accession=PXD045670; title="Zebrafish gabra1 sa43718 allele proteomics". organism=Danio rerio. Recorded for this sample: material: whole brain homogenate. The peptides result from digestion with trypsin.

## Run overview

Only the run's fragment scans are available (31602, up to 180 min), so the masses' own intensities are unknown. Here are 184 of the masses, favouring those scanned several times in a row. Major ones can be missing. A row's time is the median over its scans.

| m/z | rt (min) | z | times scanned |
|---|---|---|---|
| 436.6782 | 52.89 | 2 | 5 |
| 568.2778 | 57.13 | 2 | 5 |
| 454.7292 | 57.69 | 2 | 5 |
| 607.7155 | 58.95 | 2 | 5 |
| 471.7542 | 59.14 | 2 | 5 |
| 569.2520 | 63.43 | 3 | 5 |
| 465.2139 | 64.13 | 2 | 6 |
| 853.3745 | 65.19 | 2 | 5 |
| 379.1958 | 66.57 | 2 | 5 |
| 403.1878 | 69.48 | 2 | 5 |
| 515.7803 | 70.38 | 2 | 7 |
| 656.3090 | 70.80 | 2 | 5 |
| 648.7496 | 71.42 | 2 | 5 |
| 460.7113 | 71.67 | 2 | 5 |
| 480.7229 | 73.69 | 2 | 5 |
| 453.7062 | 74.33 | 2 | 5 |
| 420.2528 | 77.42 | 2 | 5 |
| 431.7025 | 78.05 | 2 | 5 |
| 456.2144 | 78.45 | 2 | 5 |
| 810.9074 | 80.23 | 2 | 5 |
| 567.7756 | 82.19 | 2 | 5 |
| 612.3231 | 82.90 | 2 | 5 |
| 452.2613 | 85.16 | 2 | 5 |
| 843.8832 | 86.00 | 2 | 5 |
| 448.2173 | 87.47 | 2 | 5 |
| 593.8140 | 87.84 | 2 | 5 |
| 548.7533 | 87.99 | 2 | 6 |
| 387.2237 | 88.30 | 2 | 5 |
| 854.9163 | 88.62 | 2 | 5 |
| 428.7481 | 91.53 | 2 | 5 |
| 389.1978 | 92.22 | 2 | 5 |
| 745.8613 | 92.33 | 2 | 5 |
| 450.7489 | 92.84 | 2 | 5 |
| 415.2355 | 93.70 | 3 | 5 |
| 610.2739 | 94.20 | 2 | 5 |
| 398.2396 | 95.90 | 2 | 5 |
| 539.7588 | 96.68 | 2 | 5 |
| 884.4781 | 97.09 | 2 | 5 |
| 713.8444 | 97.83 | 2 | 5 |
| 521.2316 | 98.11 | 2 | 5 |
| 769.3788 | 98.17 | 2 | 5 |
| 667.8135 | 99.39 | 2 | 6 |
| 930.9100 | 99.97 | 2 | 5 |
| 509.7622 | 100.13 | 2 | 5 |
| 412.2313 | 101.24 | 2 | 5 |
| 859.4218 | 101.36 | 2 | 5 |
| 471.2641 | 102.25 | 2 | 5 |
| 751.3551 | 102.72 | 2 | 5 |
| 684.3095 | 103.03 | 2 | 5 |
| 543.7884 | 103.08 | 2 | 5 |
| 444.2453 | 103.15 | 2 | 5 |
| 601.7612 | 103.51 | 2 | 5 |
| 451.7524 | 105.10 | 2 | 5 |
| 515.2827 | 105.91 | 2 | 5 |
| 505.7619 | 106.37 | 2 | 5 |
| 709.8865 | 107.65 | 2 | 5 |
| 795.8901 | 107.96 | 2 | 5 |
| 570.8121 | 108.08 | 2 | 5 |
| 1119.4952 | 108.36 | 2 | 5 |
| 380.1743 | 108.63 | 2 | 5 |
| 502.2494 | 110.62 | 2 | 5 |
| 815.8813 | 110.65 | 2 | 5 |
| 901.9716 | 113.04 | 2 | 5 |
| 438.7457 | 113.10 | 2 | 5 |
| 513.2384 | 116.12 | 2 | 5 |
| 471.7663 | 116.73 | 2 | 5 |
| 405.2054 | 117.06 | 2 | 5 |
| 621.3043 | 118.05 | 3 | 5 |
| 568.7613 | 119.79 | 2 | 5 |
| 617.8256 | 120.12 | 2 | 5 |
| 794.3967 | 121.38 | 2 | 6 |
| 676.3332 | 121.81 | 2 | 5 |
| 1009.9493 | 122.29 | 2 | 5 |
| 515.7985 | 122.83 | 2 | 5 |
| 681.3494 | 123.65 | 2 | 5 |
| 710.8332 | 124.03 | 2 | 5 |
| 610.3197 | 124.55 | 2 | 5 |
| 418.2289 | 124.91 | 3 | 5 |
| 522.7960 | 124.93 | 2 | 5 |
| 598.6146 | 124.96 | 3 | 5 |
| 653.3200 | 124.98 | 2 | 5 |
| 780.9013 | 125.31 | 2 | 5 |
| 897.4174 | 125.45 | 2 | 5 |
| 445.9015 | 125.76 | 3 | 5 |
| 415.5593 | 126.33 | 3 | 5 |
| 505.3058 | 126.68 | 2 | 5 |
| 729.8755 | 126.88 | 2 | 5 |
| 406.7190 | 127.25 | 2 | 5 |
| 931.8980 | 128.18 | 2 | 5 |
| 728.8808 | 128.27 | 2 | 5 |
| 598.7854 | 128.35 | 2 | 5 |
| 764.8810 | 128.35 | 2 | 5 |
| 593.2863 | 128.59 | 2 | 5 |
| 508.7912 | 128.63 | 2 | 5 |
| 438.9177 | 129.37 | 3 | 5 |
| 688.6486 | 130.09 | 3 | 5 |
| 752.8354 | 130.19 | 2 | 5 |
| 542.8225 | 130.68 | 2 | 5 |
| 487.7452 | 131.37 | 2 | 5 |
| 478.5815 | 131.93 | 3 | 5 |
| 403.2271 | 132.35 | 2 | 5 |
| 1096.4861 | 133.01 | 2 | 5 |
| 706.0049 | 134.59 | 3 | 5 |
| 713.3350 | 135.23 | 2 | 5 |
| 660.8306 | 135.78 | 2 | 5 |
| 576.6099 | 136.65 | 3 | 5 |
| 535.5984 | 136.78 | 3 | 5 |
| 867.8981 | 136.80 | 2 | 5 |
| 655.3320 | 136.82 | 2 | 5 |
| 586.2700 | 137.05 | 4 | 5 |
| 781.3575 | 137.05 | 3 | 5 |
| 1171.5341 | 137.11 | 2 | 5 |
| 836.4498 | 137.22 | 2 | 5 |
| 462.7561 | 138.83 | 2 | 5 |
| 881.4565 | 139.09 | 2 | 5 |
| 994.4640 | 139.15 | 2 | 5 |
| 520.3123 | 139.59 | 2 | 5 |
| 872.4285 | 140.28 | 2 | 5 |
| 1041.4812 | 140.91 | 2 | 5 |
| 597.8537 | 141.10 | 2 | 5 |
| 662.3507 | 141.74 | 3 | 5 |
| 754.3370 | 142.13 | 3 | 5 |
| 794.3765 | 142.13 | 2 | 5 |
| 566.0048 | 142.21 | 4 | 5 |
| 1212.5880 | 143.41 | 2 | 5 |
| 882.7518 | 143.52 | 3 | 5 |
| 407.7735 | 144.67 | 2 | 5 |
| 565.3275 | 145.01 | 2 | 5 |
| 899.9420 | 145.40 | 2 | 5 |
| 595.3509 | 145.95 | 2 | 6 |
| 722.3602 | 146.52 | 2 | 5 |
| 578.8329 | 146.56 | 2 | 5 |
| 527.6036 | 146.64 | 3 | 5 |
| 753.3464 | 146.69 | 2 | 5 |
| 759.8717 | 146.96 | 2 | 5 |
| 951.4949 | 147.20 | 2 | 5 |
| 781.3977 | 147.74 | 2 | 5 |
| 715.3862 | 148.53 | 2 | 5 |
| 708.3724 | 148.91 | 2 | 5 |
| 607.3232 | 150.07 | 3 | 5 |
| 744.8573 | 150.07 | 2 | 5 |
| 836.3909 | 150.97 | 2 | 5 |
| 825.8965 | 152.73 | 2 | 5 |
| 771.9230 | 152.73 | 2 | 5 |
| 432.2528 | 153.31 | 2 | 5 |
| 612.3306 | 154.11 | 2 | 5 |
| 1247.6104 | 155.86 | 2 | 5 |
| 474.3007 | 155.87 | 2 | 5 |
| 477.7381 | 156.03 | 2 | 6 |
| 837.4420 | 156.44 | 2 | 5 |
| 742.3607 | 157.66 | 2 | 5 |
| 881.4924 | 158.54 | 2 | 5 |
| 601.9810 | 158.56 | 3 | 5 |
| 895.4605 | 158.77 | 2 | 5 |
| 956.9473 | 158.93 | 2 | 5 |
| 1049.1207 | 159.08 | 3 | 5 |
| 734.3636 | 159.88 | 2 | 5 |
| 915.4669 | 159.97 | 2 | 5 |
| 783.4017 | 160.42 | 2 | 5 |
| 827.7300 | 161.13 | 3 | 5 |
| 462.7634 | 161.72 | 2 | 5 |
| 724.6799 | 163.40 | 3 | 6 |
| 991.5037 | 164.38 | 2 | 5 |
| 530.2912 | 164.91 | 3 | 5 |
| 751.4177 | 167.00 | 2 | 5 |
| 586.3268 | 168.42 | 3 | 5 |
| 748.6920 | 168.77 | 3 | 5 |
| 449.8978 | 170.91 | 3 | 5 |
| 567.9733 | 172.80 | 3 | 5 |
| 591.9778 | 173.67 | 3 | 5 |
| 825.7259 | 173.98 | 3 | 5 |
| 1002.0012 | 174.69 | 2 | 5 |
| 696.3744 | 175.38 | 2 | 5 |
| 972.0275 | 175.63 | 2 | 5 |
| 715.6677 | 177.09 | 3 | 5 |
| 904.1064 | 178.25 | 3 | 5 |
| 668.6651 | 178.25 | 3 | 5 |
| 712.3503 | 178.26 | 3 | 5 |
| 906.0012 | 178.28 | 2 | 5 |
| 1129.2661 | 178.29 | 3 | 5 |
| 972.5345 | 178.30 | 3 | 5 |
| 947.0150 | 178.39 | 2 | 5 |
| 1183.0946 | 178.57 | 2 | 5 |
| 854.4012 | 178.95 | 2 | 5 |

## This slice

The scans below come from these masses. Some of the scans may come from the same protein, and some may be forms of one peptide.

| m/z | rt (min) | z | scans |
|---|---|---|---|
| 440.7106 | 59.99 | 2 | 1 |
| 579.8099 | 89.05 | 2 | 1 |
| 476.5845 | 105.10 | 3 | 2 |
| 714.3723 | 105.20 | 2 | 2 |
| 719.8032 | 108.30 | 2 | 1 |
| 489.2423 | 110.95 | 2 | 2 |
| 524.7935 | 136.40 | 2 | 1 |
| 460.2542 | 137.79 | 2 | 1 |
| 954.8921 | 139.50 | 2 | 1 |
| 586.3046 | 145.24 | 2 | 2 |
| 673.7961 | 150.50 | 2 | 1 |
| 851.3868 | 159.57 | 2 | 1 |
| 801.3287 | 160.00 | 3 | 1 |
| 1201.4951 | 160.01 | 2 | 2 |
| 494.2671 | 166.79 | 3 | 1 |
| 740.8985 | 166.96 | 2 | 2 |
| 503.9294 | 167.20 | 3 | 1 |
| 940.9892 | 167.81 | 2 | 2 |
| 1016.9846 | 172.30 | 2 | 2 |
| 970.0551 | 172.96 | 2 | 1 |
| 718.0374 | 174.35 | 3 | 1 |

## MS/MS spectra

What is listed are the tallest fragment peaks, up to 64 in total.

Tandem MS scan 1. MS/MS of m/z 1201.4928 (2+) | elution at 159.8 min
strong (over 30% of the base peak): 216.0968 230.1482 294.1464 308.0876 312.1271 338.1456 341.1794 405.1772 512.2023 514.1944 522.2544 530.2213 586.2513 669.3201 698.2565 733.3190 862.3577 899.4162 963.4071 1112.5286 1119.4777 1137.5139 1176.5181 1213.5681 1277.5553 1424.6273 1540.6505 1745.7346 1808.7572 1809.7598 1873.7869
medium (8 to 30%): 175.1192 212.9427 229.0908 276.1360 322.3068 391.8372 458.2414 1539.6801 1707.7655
Putative IDs: {"GGNTAEGM[+15.9949]EDFTGGVTEFYEM[+15.9949]K": 0.99}
From: Calpain-3 (capn3a, Q66HU4)
Fragment matches: 216.0968 (int(NT)); 229.0908 (b3); 230.1482 (y2-CH4SO); 276.1360 (y2-H2O); 294.1464 (y2); 312.1271 (b4-H2O); 405.1772 (y3-H2O); 512.2023 (b6-H2O); 522.2544 (y4-CH4SO); 530.2213 (b6); 586.2513 (y4); 669.3201 (y5-CH4SO); 733.3190 (y5); 862.3577 (y6); 963.4071 (y7); 1119.4777 (y9); 1176.5181 (y10); 1213.5681 (y11-CH4SO); 1277.5553 (y11); 1424.6273 (y12); 1539.6801 (y13); 1808.7572 (y16-CH4SO); 1809.7598 (y16-CH4SO 13C)

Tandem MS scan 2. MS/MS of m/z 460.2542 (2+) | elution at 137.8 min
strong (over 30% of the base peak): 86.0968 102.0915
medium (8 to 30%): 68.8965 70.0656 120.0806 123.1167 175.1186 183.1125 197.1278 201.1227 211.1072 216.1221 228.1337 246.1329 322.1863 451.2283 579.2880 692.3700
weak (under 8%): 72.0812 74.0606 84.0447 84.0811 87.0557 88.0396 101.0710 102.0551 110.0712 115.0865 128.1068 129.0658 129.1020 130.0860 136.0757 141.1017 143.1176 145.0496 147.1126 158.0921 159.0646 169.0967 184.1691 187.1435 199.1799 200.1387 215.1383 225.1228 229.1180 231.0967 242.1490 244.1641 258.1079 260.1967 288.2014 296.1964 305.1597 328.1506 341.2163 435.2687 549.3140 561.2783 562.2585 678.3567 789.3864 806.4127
Putative IDs: {"LNLQEFR": 0.99}
From: Calpain-3 (capn3a, Q66HU4)
Fragment matches: 84.0447 (immonium E-H2O); 86.0968 (immonium L/I); 87.0557 (immonium N); 101.0710 (immonium Q); 102.0551 (immonium E); 120.0806 (immonium F); 158.0921 (y1-NH3); 175.1186 (y1); 200.1387 (a2); 211.1072 (b2-NH3); 228.1337 (b2); 242.1490 (int(LQ)); 258.1079 (int(QE)); 305.1597 (y2-NH3); 322.1863 (y2); 341.2163 (b3); 451.2283 (y3); 561.2783 (y4-H2O); 562.2585 (y4-NH3); 579.2880 (y4); 692.3700 (y5); 789.3864 (y6-NH3); 806.4127 (y6)

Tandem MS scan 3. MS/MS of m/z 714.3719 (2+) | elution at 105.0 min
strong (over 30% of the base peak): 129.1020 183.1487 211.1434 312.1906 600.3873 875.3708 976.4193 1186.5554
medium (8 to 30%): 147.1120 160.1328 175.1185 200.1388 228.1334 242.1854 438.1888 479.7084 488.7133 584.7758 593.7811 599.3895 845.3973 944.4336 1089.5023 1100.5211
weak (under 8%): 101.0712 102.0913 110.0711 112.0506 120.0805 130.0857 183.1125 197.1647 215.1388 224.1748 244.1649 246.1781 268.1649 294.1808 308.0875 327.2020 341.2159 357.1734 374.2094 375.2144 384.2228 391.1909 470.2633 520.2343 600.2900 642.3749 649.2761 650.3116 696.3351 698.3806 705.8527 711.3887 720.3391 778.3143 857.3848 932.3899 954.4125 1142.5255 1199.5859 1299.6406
Putative IDs: {"KIPLTPEEESER": 0.99}
From: Chromosomal protein D1 (si:ch211-288g17.3, A3KPI6)
Fragment matches: 175.1185 (y1); 183.1487 (int(IP-CO)); 211.1434 (int(IP)); 215.1388 (int(LT)); 224.1748 (b2-H2O); 242.1854 (b2); 294.1808 (int(PLT-H2O)); 312.1906 (int(PLT)); 391.1909 (y3); 438.1888 (y7++); 479.7084 (y8-H2O++); 488.7133 (y8++); 520.2343 (y4); 584.7758 (y10-H2O++); 593.7811 (y10++); 649.2761 (y5); 705.8527 (precursor-NH3++); 778.3143 (y6); 875.3708 (y7); 976.4193 (y8); 1089.5023 (y9); 1186.5554 (y10); 1299.6406 (y11)

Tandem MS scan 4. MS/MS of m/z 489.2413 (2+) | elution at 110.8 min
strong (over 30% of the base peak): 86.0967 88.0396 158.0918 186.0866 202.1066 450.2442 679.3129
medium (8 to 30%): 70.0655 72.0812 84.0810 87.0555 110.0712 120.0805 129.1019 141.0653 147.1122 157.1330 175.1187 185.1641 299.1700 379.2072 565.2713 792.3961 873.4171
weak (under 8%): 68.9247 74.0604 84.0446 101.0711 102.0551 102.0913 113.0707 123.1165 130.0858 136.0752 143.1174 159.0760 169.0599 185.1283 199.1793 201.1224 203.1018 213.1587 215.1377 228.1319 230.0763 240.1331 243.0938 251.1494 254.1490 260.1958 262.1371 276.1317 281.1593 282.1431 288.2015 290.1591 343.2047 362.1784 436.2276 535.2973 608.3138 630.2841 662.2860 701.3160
Putative IDs: {"NAINDAGFR": 0.90}
From: Calpain-3 (capn3a, Q66HU4)
Fragment matches: 86.0967 (immonium L/I); 87.0555 (a1); 88.0396 (immonium D); 120.0805 (immonium F); 157.1330 (int(AI-CO)); 158.0918 (a2); 169.0599 (b2-NH3); 175.1187 (y1); 185.1283 (int(AI)); 186.0866 (b2); 228.1319 (int(IN)); 230.0763 (int(ND)); 276.1317 (int(AGF)); 281.1593 (b3-H2O); 282.1431 (b3-NH3); 299.1700 (b3); 362.1784 (y3-NH3); 379.2072 (y3); 450.2442 (y4); 565.2713 (y5); 662.2860 (y6-NH3); 679.3129 (y6); 792.3961 (y7)

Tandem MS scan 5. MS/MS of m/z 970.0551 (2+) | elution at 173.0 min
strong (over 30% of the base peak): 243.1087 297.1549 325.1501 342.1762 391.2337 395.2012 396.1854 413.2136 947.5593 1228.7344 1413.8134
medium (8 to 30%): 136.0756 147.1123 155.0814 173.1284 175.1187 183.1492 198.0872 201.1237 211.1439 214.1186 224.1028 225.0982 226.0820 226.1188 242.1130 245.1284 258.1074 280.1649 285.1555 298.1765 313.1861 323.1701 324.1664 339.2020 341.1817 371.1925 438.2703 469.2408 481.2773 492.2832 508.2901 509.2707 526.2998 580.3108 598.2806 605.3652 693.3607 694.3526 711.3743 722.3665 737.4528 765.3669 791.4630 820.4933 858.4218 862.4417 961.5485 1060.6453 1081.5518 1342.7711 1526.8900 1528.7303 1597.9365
Putative IDs: {"QNVAIANPALGVSVLTPFK": 0.99}
From: Nectin 1b (nectin1b, B0JYH6)
Fragment matches: 147.1123 (y1); 214.1186 (int(NV)); 225.0982 (b2-H2O); 226.0820 (b2-NH3); 243.1087 (b2); 245.1284 (int(PF)); 285.1555 (int(NVA)); 324.1664 (b3-H2O); 325.1501 (b3-NH3); 339.2020 (int(PALG)); 342.1762 (b3); 391.2337 (y3); 395.2012 (b4-H2O); 396.1854 (b4-NH3); 413.2136 (b4); 438.2703 (int(PALGV)); 492.2832 (y4); 508.2901 (b5-H2O); 509.2707 (b5-NH3); 526.2998 (b5); 580.3108 (b6-NH3); 605.3652 (y5); 693.3607 (b7-H2O); 694.3526 (b7-NH3); 711.3743 (b7); 791.4630 (y7); 862.4417 (b9-NH3); 947.5593 (y9); 961.5485 (precursor-NH3++); 1060.6453 (y10); 1228.7344 (y12); 1342.7711 (y13); 1413.8134 (y14); 1526.8900 (y15); 1597.9365 (y16)

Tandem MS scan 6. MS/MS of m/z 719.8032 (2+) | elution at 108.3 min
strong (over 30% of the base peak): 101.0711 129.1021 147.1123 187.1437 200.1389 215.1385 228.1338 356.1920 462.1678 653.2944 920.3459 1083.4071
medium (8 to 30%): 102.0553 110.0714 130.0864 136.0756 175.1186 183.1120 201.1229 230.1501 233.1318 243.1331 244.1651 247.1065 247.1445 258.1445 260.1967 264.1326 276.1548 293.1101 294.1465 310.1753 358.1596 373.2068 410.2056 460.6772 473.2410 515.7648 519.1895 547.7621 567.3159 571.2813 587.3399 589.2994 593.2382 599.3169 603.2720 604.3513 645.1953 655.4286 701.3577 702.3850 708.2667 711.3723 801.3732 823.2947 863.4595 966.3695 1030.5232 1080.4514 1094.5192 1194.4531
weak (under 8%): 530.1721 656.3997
Putative IDs: {"NLQYPDDSDDEK": 0.99}
From: Nectin 1b (nectin1b, B0JYH6)
Fragment matches: 101.0711 (immonium Q); 102.0553 (immonium E); 129.1021 (y1-H2O); 130.0864 (y1-NH3); 136.0756 (immonium Y); 147.1123 (y1); 200.1389 (a2); 228.1338 (b2); 258.1445 (y2-H2O); 276.1548 (y2); 356.1920 (b3); 460.6772 (y8++); 530.1721 (int(PDDSD)); 593.2382 (y5); 645.1953 (int(PDDSDD)); 708.2667 (y6); 823.2947 (y7); 920.3459 (y8); 1083.4071 (y9)

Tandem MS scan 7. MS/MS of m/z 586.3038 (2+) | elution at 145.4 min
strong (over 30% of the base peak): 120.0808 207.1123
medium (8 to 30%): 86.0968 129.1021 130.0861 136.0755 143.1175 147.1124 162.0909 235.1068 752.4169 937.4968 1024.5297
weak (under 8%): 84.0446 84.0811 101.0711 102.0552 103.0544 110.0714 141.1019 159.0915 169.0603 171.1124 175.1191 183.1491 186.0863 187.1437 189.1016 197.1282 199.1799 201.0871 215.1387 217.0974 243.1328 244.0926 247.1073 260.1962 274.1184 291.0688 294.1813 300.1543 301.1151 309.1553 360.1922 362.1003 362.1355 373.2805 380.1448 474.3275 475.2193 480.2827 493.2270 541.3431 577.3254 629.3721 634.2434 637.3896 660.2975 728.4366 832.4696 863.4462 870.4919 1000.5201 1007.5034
Putative IDs: {"FSGQDYTLLK": 0.99}
From: Calpain-3 (capn3a, Q66HU4)
Fragment matches: 84.0446 (immonium Q-NH3); 84.0811 (immonium K-NH3); 86.0968 (immonium L/I); 101.0711 (immonium Q); 120.0808 (immonium F); 129.1021 (y1-H2O); 130.0861 (y1-NH3); 136.0755 (immonium Y); 147.1124 (y1); 186.0863 (int(GQ)); 187.1437 (int(TL-CO)); 197.1282 (int(TL-H2O)); 207.1123 (a2); 215.1387 (int(TL)); 217.0974 (b2-H2O); 235.1068 (b2); 244.0926 (int(QD)); 260.1962 (y2); 274.1184 (b3-H2O); 301.1151 (int(GQD)); 362.1355 (int(DYT-H2O)); 373.2805 (y3); 380.1448 (int(DYT)); 474.3275 (y4); 493.2270 (int(DYTL)); 637.3896 (y5); 752.4169 (y6); 863.4462 (y7-NH3); 937.4968 (y8); 1024.5297 (y9)

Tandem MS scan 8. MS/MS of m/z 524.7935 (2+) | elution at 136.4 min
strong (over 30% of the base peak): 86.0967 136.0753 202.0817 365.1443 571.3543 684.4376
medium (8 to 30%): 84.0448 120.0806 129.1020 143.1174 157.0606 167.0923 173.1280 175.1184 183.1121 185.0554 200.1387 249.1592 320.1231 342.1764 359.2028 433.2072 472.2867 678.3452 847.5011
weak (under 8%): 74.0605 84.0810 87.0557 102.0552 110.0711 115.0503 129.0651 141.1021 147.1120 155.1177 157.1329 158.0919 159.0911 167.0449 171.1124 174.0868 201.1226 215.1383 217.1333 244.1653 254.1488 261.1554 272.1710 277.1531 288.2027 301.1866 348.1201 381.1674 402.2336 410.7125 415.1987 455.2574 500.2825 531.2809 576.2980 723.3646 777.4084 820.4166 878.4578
Putative IDs: {"SNYIVLPSR": 0.99}
From: Nectin 1b (nectin1b, B0JYH6)
Fragment matches: 86.0967 (immonium L/I); 87.0557 (immonium N); 136.0753 (immonium Y); 158.0919 (y1-NH3); 174.0868 (a2); 175.1184 (y1); 185.0554 (b2-NH3); 202.0817 (b2); 249.1592 (int(YI-CO)); 277.1531 (int(YI)); 342.1764 (y3-NH3); 348.1201 (b3-NH3); 359.2028 (y3); 365.1443 (b3); 455.2574 (y4-NH3); 472.2867 (y4); 571.3543 (y5); 684.4376 (y6); 847.5011 (y7)

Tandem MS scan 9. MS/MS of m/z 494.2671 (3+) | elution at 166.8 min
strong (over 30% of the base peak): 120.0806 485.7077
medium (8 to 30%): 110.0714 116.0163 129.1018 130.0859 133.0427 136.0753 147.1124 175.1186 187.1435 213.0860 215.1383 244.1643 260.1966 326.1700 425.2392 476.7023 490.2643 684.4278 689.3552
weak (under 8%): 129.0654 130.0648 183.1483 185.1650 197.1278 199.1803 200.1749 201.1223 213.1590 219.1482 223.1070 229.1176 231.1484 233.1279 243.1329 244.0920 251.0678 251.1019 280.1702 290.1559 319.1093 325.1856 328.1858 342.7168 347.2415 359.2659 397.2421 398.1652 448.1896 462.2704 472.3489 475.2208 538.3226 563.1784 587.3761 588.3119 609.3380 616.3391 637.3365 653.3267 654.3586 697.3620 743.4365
Putative IDs: {"KVDFFC[+57.0215]PDIVIK": 0.99}
From: Chromosomal protein D1 (si:ch211-288g17.3, A3KPI6)
Fragment matches: 120.0806 (immonium F); 129.1018 (y1-H2O); 130.0859 (y1-NH3); 133.0427 (immonium C(cam)); 147.1124 (y1); 200.1749 (a2); 260.1966 (y2); 325.1856 (b3-H2O); 326.1700 (b3-NH3); 328.1858 (int(DIV)); 342.7168 (y6++); 359.2659 (y3); 425.2392 (int(PDIV)); 462.2704 (a4); 472.3489 (y4); 490.2643 (b4); 538.3226 (int(PDIVI)); 587.3761 (y5); 609.3380 (a5); 637.3365 (b5); 684.4278 (y6)

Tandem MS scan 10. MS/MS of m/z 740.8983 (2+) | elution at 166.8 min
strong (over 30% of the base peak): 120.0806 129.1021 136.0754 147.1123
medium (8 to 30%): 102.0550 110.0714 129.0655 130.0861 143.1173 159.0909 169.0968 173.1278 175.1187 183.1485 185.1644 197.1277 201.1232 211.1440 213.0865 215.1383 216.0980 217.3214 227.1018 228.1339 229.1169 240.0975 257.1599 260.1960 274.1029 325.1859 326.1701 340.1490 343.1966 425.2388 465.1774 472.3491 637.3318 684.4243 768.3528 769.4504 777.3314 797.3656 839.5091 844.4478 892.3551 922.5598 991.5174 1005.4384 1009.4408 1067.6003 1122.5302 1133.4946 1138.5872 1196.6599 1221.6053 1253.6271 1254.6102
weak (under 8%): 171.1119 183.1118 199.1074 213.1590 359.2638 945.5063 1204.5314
Same neutral mass as scan 9, at another charge and at about the same time. Shared peaks include scan 9's b5, y1, y2, y3, y4 and y6.
Putative IDs: {"KVDFFC[+57.0215]PDIVIK": 0.99}
From: Chromosomal protein D1 (si:ch211-288g17.3, A3KPI6)
Fragment matches: 120.0806 (immonium F); 129.1021 (y1-H2O); 130.0861 (y1-NH3); 147.1123 (y1); 211.1440 (b2-NH3); 260.1960 (y2); 325.1859 (b3-H2O); 326.1701 (b3-NH3); 343.1966 (b3); 359.2638 (y3); 425.2388 (int(PDIV)); 472.3491 (y4); 637.3318 (b5); 684.4243 (y6); 797.3656 (b6); 844.4478 (y7); 991.5174 (y8); 1009.4408 (b8); 1122.5302 (b9); 1138.5872 (y9); 1221.6053 (b10); 1253.6271 (y10)

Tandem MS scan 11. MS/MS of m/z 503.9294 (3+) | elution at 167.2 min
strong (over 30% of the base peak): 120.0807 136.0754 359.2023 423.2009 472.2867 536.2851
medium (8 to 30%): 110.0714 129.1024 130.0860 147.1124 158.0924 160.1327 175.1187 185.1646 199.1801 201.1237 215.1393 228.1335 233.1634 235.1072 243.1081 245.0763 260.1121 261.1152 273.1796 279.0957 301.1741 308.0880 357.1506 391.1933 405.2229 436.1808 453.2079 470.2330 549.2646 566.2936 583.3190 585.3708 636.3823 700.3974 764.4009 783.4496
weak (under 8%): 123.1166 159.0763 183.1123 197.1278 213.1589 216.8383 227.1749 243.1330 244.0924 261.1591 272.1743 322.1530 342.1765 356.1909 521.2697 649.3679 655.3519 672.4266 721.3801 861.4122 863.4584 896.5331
Putative IDs: {"LNNQLYDIITM[+15.9949]R": 0.99}
From: Calpain-3 (capn3a, Q66HU4)
Fragment matches: 136.0754 (immonium Y); 158.0924 (y1-NH3); 175.1187 (y1); 228.1335 (b2); 322.1530 (y2); 342.1765 (b3); 356.1909 (int(NQL)); 357.1506 (int(NNQ)); 359.2023 (y3-CH4SO); 423.2009 (y3); 453.2079 (b4-NH3); 470.2330 (b4); 472.2867 (y4-CH4SO); 536.2851 (y4); 566.2936 (b5-NH3); 583.3190 (b5); 585.3708 (y5-CH4SO); 649.3679 (y5); 700.3974 (y6-CH4SO); 764.4009 (y6); 861.4122 (b7); 863.4584 (y7-CH4SO)

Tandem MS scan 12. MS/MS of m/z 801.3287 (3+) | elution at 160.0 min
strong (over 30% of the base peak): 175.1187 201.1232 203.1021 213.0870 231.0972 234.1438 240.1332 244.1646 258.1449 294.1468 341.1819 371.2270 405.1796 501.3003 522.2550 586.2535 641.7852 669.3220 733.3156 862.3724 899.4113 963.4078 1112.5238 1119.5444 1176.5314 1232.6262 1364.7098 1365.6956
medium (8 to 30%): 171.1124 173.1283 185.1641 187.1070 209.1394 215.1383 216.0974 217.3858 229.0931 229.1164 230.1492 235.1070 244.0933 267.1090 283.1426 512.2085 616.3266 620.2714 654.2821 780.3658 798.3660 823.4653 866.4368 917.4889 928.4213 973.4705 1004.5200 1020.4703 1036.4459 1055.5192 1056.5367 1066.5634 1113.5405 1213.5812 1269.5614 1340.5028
The same neutral mass as scan 1, at another charge and at about the same time. Shared peaks include that scan's b3, y2, y4, y5, y6, y7 and y10.
Putative IDs: {"GGNTAEGM[+15.9949]EDFTGGVTEFYEM[+15.9949]K": 0.90}
From: Calpain-3 (capn3a, Q66HU4)
Fragment matches: 216.0974 (int(TGG)); 229.0931 (b3); 230.1492 (y2-CH4SO); 294.1468 (y2); 405.1796 (y3-H2O); 512.2085 (b6-H2O); 522.2550 (y4-CH4SO); 586.2535 (y4); 669.3220 (y5-CH4SO); 733.3156 (y5); 798.3660 (y6-CH4SO); 862.3724 (y6); 899.4113 (y7-CH4SO); 963.4078 (y7); 1112.5238 (y10-CH4SO); 1176.5314 (y10); 1340.5028 (b14)
Further peaks fit a co-eluting peptide: GSLLIDSSTIDPAVSK/2 at m/z 801.93, with 234.1438 (y2); 258.1449 (b3); 371.2270 (b4); 501.3003 (y5); 616.3266 (y6); 917.4889 (y9); 1004.5200 (y10); 1119.5444 (y11)

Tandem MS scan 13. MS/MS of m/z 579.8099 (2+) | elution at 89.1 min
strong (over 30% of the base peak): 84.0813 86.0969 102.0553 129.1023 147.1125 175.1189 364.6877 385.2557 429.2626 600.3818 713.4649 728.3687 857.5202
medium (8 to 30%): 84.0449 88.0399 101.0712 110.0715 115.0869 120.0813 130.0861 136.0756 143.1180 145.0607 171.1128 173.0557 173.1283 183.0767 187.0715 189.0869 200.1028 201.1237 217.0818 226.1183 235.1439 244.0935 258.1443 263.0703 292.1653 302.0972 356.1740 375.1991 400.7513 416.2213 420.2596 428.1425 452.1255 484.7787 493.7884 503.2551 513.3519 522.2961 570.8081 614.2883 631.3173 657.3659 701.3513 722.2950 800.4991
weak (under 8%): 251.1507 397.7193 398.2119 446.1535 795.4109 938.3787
Putative IDs: {"DGEGSLSKPIR": 0.99}
From: Calpain-3 (capn3a, Q66HU4)
Fragment matches: 84.0449 (immonium E-H2O); 84.0813 (immonium K-NH3); 86.0969 (immonium L/I); 88.0399 (a1); 102.0553 (immonium E); 145.0607 (a2); 173.0557 (b2); 175.1189 (y1); 244.0935 (int(GEG)); 258.1443 (int(GSL)); 302.0972 (b3); 385.2557 (y3); 400.7513 (y7++); 420.2596 (y8-H2O++); 428.1425 (b5-H2O); 429.2626 (y8++); 446.1535 (b5); 484.7787 (y9-H2O++); 493.7884 (y9++); 513.3519 (y4); 522.2961 (y10++); 570.8081 (precursor-H2O++); 600.3818 (y5); 713.4649 (y6); 800.4991 (y7); 857.5202 (y8)
Further peaks fit a co-eluting peptide: SEYKADEDAPQQAER/3 at m/z 579.60, with 217.0818 (b2); 375.1991 (y3); 503.2551 (y4); 631.3173 (y5); 728.3687 (y6); 938.3787 (b8)

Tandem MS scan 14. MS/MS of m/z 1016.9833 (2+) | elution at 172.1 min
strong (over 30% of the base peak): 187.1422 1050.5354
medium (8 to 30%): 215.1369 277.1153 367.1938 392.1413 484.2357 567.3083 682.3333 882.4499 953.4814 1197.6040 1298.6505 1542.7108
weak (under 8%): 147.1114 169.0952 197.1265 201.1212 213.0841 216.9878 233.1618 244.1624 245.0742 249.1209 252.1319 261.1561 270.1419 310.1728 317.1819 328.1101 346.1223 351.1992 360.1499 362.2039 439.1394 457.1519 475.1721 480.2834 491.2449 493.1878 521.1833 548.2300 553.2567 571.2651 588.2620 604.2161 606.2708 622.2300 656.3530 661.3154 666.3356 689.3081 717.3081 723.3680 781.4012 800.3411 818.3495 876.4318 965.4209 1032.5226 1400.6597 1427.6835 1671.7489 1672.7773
Putative IDs: {"TLFEDETFPATVDSLGYK": 0.90}
From: Calpain-3 (capn3a, Q66HU4)
Fragment matches: 147.1114 (y1); 169.0952 (int(PA)); 187.1422 (a2); 197.1265 (b2-H2O); 201.1212 (int(TV)); 215.1369 (b2); 233.1618 (int(LF-CO)); 245.0742 (int(ED)); 249.1209 (int(TF)); 252.1319 (int(PAT-H2O)); 261.1561 (int(LF)); 270.1419 (int(PAT)); 277.1153 (int(FE)); 310.1728 (y2); 328.1101 (int(DET-H2O)); 346.1223 (int(DET)); 362.2039 (b3); 367.1938 (y3); 392.1413 (int(FED)); 484.2357 (int(PATVD)); 491.2449 (b4); 493.1878 (int(DETF)); 521.1833 (int(FEDE)); 567.3083 (y5); 571.2651 (int(PATVDS)); 588.2620 (b5-H2O); 606.2708 (b5); 682.3333 (y6); 717.3081 (b6-H2O); 781.4012 (y7); 818.3495 (b7-H2O); 882.4499 (y8); 953.4814 (y9); 965.4209 (b8-H2O); 1032.5226 (y10-H2O); 1050.5354 (y10); 1197.6040 (y11); 1298.6505 (y12); 1427.6835 (y13); 1542.7108 (y14); 1671.7489 (y15)

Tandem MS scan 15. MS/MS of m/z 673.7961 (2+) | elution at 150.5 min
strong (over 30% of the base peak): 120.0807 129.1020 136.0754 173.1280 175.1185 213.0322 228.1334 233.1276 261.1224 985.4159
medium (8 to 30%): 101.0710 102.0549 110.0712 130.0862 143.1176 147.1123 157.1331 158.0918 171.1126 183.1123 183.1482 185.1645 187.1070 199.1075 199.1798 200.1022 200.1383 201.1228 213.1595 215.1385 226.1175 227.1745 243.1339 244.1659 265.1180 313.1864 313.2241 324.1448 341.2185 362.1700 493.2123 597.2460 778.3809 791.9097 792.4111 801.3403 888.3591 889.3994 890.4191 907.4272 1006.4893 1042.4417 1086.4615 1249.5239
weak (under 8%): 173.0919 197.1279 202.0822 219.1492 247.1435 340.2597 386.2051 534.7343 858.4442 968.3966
Putative IDs: {"PYTPSGFFC[+57.0215]DR": 0.99}
From: Calpain-3 (capn3a, Q66HU4)
Fragment matches: 120.0807 (immonium F); 136.0754 (immonium Y); 158.0918 (y1-NH3); 175.1185 (y1); 233.1276 (a2); 261.1224 (b2); 362.1700 (b3); 493.2123 (y8++); 534.7343 (y9-H2O++); 597.2460 (y4); 801.3403 (y6); 888.3591 (y7); 968.3966 (y8-NH3); 985.4159 (y8); 1086.4615 (y9); 1249.5239 (y10)

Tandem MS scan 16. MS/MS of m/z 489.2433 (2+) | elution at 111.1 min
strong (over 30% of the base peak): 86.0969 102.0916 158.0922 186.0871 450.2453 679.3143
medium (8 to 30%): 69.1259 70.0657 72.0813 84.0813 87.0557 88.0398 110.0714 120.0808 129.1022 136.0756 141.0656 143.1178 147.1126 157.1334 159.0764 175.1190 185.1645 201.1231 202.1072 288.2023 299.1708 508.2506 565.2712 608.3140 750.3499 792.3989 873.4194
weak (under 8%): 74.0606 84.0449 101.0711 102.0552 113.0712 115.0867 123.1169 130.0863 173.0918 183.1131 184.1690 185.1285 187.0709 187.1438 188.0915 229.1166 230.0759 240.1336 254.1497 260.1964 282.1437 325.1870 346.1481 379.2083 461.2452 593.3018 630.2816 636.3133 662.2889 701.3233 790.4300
The same precursor as scan 4 and at about the same time. Shared peaks include that scan's b2, b3, y1, y3, y4, y5, y6 and y7.
Putative IDs: {"NAINDAGFR": 0.99}
From: Calpain-3 (capn3a, Q66HU4)
Fragment matches: 86.0969 (immonium L/I); 87.0557 (a1); 88.0398 (immonium D); 120.0808 (immonium F); 157.1334 (int(AI-CO)); 158.0922 (a2); 159.0764 (int(DA-CO)); 175.1190 (y1); 185.1285 (int(AI)); 186.0871 (b2); 187.0709 (int(DA)); 230.0759 (int(ND)); 282.1437 (b3-NH3); 299.1708 (b3); 379.2083 (y3); 450.2453 (y4); 565.2712 (y5); 662.2889 (y6-NH3); 679.3143 (y6); 792.3989 (y7)

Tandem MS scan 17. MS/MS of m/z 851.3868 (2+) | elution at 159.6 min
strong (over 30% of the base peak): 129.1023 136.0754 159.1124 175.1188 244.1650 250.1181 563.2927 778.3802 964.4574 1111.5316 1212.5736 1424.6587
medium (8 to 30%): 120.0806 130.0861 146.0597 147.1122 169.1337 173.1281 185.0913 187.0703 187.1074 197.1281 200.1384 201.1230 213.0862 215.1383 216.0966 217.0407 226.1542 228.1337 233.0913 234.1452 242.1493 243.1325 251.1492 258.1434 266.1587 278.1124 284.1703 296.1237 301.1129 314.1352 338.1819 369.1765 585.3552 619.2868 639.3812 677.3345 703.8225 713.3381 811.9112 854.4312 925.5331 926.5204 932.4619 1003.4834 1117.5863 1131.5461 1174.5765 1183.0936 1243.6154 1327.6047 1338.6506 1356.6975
Putative IDs: {"NYPDTFWTNPQYR": 0.99}
From: Calpain-3 (capn3a, Q66HU4)
Fragment matches: 120.0806 (immonium F); 136.0754 (immonium Y); 175.1188 (y1); 185.0913 (int(PD-CO)); 213.0862 (int(PD)); 216.0966 (int(TN)); 250.1181 (a2); 278.1124 (b2); 296.1237 (int(PDT-H2O)); 314.1352 (int(PDT)); 338.1819 (y2); 563.2927 (y4); 677.3345 (y5); 703.8225 (y11-H2O++); 778.3802 (y6); 964.4574 (y7); 1111.5316 (y8); 1212.5736 (y9); 1327.6047 (y10); 1424.6587 (y11)

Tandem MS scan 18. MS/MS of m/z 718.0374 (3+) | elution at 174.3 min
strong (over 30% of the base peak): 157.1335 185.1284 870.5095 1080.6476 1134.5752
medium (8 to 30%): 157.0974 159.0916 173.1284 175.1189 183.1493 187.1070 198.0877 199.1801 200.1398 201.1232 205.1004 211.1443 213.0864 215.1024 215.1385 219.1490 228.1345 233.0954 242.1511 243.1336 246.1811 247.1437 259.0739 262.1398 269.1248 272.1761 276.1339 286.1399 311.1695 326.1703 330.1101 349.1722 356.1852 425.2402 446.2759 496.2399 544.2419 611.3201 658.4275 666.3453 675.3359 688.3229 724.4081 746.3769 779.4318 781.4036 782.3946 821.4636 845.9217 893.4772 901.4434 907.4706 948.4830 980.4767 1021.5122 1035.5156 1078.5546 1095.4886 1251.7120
Putative IDs: {"EM[+15.9949]AITLAQSLGQNIGIFSDK": 0.99}
From: Disintegrin and metalloproteinase domain-containing protein 22 isoform X1 (adam22, A0A8M9PDU9)
Fragment matches: 213.0864 (b2-CH4SO); 259.0739 (b2-H2O); 262.1398 (y2); 330.1101 (b3-H2O); 349.1722 (y3); 496.2399 (y4); 544.2419 (b5-H2O); 666.3453 (y6); 675.3359 (b6); 746.3769 (b7); 779.4318 (y7); 893.4772 (y8); 1078.5546 (y10)
Further peaks fit a co-eluting peptide: AIGNPLPDIVWLK/2 at m/z 718.42, with 185.1284 (b2); 242.1511 (b3); 446.2759 (y3); 658.4275 (y5); 870.5095 (y7); 1080.6476 (y9); 1251.7120 (y11)

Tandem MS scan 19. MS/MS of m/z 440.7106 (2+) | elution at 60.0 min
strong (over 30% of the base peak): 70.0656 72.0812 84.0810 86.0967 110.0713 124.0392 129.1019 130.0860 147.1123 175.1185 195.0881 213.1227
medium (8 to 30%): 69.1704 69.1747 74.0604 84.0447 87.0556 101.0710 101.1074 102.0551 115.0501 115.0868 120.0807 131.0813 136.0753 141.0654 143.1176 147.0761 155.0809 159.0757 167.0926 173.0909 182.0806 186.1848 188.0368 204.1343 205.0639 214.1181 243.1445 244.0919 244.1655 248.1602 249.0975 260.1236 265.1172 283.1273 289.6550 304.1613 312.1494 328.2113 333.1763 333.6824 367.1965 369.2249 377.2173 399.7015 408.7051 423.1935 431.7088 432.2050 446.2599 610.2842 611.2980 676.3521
Putative IDs: {"GGGVNEYGK": 0.99}
From: Disintegrin and metalloproteinase domain-containing protein 22 isoform X1 (adam22, A0A8M9PDU9)
Fragment matches: 72.0812 (immonium V); 84.0447 (immonium E-H2O); 84.0810 (immonium K-NH3); 87.0556 (a2); 101.1074 (immonium K); 102.0551 (immonium E); 115.0501 (b2); 129.1019 (y1-H2O); 130.0860 (y1-NH3); 136.0753 (immonium Y); 147.1123 (y1); 204.1343 (y2); 214.1181 (int(GGV)); 367.1965 (y3); 431.7088 (precursor-H2O++); 432.2050 (precursor-NH3++); 610.2842 (y5)

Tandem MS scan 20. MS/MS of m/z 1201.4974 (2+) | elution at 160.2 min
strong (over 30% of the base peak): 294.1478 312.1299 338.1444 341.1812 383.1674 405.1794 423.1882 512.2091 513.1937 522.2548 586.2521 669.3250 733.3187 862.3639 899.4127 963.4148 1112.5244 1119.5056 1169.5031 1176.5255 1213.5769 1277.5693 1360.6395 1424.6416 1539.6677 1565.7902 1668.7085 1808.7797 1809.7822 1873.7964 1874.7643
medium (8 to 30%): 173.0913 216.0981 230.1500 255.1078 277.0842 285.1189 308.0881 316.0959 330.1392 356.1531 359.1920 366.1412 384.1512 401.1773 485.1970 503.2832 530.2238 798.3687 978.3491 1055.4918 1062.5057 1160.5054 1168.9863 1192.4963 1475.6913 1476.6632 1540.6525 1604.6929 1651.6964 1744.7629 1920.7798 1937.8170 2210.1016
The same precursor as scan 1 and at about the same time. Recurring here: scan 1's y4, y5, y6, y7, y10, y11, y12 and y13.
Putative IDs: {"GGNTAEGM[+15.9949]EDFTGGVTEFYEM[+15.9949]K": 0.99}
From: Calpain-3 (capn3a, Q66HU4)
Fragment matches: 173.0913 (int(TA)); 216.0981 (int(NT)); 230.1500 (y2-CH4SO); 277.0842 (int(M[+15.9949]E)); 294.1478 (y2); 312.1299 (b4-H2O); 330.1392 (b4); 359.1920 (y3-CH4SO); 383.1674 (b5-H2O); 384.1512 (b5-NH3); 401.1773 (b5); 405.1794 (y3-H2O); 423.1882 (y3); 512.2091 (b6-H2O); 513.1937 (b6-NH3); 522.2548 (y4-CH4SO); 530.2238 (b6); 586.2521 (y4); 669.3250 (y5-CH4SO); 733.3187 (y5); 798.3687 (y6-CH4SO); 862.3639 (y6); 899.4127 (y7-CH4SO); 963.4148 (y7); 978.3491 (b10); 1112.5244 (y10-CH4SO); 1119.5056 (y9); 1176.5255 (y10); 1192.4963 (precursor-H2O++); 1213.5769 (y11-CH4SO); 1277.5693 (y11); 1360.6395 (y12-CH4SO); 1424.6416 (y12); 1539.6677 (y13); 1651.6964 (y14-NH3); 1668.7085 (y14); 1937.8170 (y17-CH4SO)

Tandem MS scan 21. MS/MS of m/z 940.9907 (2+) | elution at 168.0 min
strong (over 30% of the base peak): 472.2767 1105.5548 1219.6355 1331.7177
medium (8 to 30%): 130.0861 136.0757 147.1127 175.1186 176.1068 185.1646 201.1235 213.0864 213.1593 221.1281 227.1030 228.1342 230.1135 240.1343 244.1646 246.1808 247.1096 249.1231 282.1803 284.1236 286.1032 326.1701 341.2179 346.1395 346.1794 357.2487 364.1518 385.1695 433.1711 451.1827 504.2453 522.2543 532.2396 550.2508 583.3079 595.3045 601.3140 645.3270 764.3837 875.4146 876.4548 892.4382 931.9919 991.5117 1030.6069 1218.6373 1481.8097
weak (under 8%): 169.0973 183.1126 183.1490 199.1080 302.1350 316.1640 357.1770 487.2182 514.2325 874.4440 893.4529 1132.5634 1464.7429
Putative IDs: {"FTDSVILNVQYEPEVK": 0.99}
From: Nectin 1b (nectin1b, B0JYH6)
Fragment matches: 130.0861 (y1-NH3); 136.0757 (immonium Y); 147.1127 (y1); 185.1646 (int(VI-CO)); 199.1080 (int(EP-CO)); 213.1593 (int(VI)); 221.1281 (a2); 227.1030 (int(EP)); 228.1342 (int(LN)); 246.1808 (y2); 249.1231 (b2); 284.1236 (int(DSV-H2O)); 302.1350 (int(DSV)); 326.1701 (int(PEV)); 341.2179 (int(ILN)); 346.1395 (b3-H2O); 364.1518 (b3); 433.1711 (b4-H2O); 451.1827 (b4); 472.2767 (y4); 522.2543 (a5); 532.2396 (b5-H2O); 550.2508 (b5); 583.3079 (y5-H2O); 601.3140 (y5); 645.3270 (b6-H2O); 764.3837 (y6); 875.4146 (y7-NH3); 892.4382 (y7); 991.5117 (y8); 1105.5548 (y9); 1218.6373 (y10); 1219.6355 (y10 13C); 1331.7177 (y11)

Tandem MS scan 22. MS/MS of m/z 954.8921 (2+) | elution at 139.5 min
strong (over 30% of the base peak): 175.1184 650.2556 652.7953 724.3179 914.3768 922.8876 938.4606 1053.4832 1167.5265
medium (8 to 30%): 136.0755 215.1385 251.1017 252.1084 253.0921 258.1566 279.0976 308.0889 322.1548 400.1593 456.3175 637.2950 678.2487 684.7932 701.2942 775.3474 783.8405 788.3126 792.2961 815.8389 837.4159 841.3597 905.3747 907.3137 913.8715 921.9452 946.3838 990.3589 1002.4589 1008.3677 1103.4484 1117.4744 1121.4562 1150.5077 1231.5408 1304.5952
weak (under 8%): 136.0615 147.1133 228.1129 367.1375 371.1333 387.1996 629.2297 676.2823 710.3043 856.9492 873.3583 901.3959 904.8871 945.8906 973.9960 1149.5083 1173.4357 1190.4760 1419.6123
Putative IDs: {"YDFDHNDTISSYEM[+15.9949]R": 0.99}
From: Calpain-3 (capn3a, Q66HU4)
Fragment matches: 136.0755 (immonium Y); 175.1184 (y1); 251.1017 (a2); 258.1566 (y2-CH4SO); 279.0976 (b2); 322.1548 (y2); 367.1375 (int(DHN)); 387.1996 (y3-CH4SO); 400.1593 (int(FDH)); 637.2950 (y5-CH4SO); 650.2556 (a5); 652.7953 (y11-CH4SO++); 676.2823 (y11-NH3++); 678.2487 (b5); 684.7932 (y11++); 701.2942 (y5); 783.8405 (y13-CH4SO++); 788.3126 (y6); 792.2961 (b6); 815.8389 (y13++); 841.3597 (y14-CH4SO++); 873.3583 (y14++); 901.3959 (y7); 907.3137 (b7); 922.8876 (precursor-CH4SO++); 938.4606 (y8-CH4SO); 945.8906 (precursor-H2O++); 946.3838 (precursor-NH3++); 990.3589 (b8-H2O); 1002.4589 (y8); 1008.3677 (b8); 1053.4832 (y9-CH4SO); 1103.4484 (b9-H2O); 1117.4744 (y9); 1121.4562 (b9); 1167.5265 (y10-CH4SO); 1190.4760 (b10-H2O); 1231.5408 (y10); 1419.6123 (y12-CH4SO)

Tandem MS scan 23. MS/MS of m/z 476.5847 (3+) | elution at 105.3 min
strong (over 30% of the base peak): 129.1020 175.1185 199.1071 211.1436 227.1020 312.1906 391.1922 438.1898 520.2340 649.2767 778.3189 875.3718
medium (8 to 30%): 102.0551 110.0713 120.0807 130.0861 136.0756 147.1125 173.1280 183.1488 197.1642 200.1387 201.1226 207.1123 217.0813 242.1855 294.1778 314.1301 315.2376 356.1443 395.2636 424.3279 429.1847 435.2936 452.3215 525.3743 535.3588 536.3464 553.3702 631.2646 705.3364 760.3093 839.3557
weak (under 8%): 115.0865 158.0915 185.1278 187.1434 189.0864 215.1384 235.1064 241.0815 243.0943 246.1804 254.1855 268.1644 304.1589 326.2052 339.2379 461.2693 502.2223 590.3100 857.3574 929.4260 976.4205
The same neutral mass as scan 3, in a different charge state and at about the same time. Shared peaks include that scan's y1, y3, y4, y5, y6, y7, y7++ and y8.
Putative IDs: {"KIPLTPEEESER": 0.99}
From: Chromosomal protein D1 (si:ch211-288g17.3, A3KPI6)
Fragment matches: 102.0551 (immonium E); 158.0915 (y1-NH3); 175.1185 (y1); 183.1488 (int(IP-CO)); 187.1434 (int(LT-CO)); 189.0864 (int(ES-CO)); 199.1071 (int(TP)); 211.1436 (int(IP)); 215.1384 (int(LT)); 217.0813 (int(ES)); 227.1020 (int(PE)); 242.1855 (b2); 294.1778 (int(PLT-H2O)); 304.1589 (y2); 312.1906 (int(PLT)); 339.2379 (b3); 356.1443 (int(PEE)); 391.1922 (y3); 424.3279 (a4); 429.1847 (y7-H2O++); 435.2936 (b4-NH3); 438.1898 (y7++); 452.3215 (b4); 502.2223 (y4-H2O); 520.2340 (y4); 525.3743 (a5); 535.3588 (b5-H2O); 536.3464 (b5-NH3); 553.3702 (b5); 631.2646 (y5-H2O); 649.2767 (y5); 760.3093 (y6-H2O); 778.3189 (y6); 857.3574 (y7-H2O); 875.3718 (y7); 976.4205 (y8)

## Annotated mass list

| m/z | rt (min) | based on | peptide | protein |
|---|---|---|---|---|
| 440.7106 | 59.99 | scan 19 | GGGVNEYGK | adam22 |
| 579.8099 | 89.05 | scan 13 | DGEGSLSKPIR | capn3a |
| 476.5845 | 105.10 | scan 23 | KIPLTPEEESER | si:ch211-288g17.3 |
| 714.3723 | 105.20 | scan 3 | KIPLTPEEESER | si:ch211-288g17.3 |
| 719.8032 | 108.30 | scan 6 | NLQYPDDSDDEK | nectin1b |
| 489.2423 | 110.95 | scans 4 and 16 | NAINDAGFR | capn3a |
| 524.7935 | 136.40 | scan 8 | SNYIVLPSR | nectin1b |
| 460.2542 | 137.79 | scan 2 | LNLQEFR | capn3a |
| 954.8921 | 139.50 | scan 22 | YDFDHNDTISSYEM[+15.9949]R | capn3a |
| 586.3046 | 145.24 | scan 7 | FSGQDYTLLK | capn3a |
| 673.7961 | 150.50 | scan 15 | PYTPSGFFC[+57.0215]DR | capn3a |
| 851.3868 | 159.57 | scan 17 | NYPDTFWTNPQYR | capn3a |
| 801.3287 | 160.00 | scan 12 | GGNTAEGM[+15.9949]EDFTGGVTEFYEM[+15.9949]K | capn3a |
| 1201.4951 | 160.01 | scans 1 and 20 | GGNTAEGM[+15.9949]EDFTGGVTEFYEM[+15.9949]K | capn3a |
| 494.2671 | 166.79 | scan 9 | KVDFFC[+57.0215]PDIVIK | si:ch211-288g17.3 |
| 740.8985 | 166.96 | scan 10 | KVDFFC[+57.0215]PDIVIK | si:ch211-288g17.3 |
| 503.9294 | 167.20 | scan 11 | LNNQLYDIITM[+15.9949]R | capn3a |
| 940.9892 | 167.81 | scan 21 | FTDSVILNVQYEPEVK | nectin1b |
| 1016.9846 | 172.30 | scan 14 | TLFEDETFPATVDSLGYK | capn3a |
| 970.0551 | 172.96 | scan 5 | QNVAIANPALGVSVLTPFK | nectin1b |
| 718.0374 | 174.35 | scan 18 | EM[+15.9949]AITLAQSLGQNIGIFSDK | adam22 |

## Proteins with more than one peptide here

- Scans 1, 2, 4, 7, 11, 12, 13, 14, 15, 16, 17, 20 and 22: 10 peptides of Calpain-3 (capn3a, Q66HU4). These scans cover residues 2-12, 21-41, 49-66, 202-223, 385-397, 616-622 and 638-673 of its 725 residues.
- Scans 3, 9, 10 and 23: 2 peptides of Chromosomal protein D1 (si:ch211-288g17.3, A3KPI6). These scans cover residues 49-60 and 80-91 of its 378 residues.
- Scans 5, 6, 8 and 21: 4 peptides of Nectin 1b (nectin1b, B0JYH6). These scans cover residues 109-127, 249-257, 275-290 and 455-466 of its 541 residues.
- Scans 18 and 19: 2 peptides of Disintegrin and metalloproteinase domain-containing protein 22 isoform X1 (adam22, A0A8M9PDU9). These scans cover residues 357-385 of its 978 residues.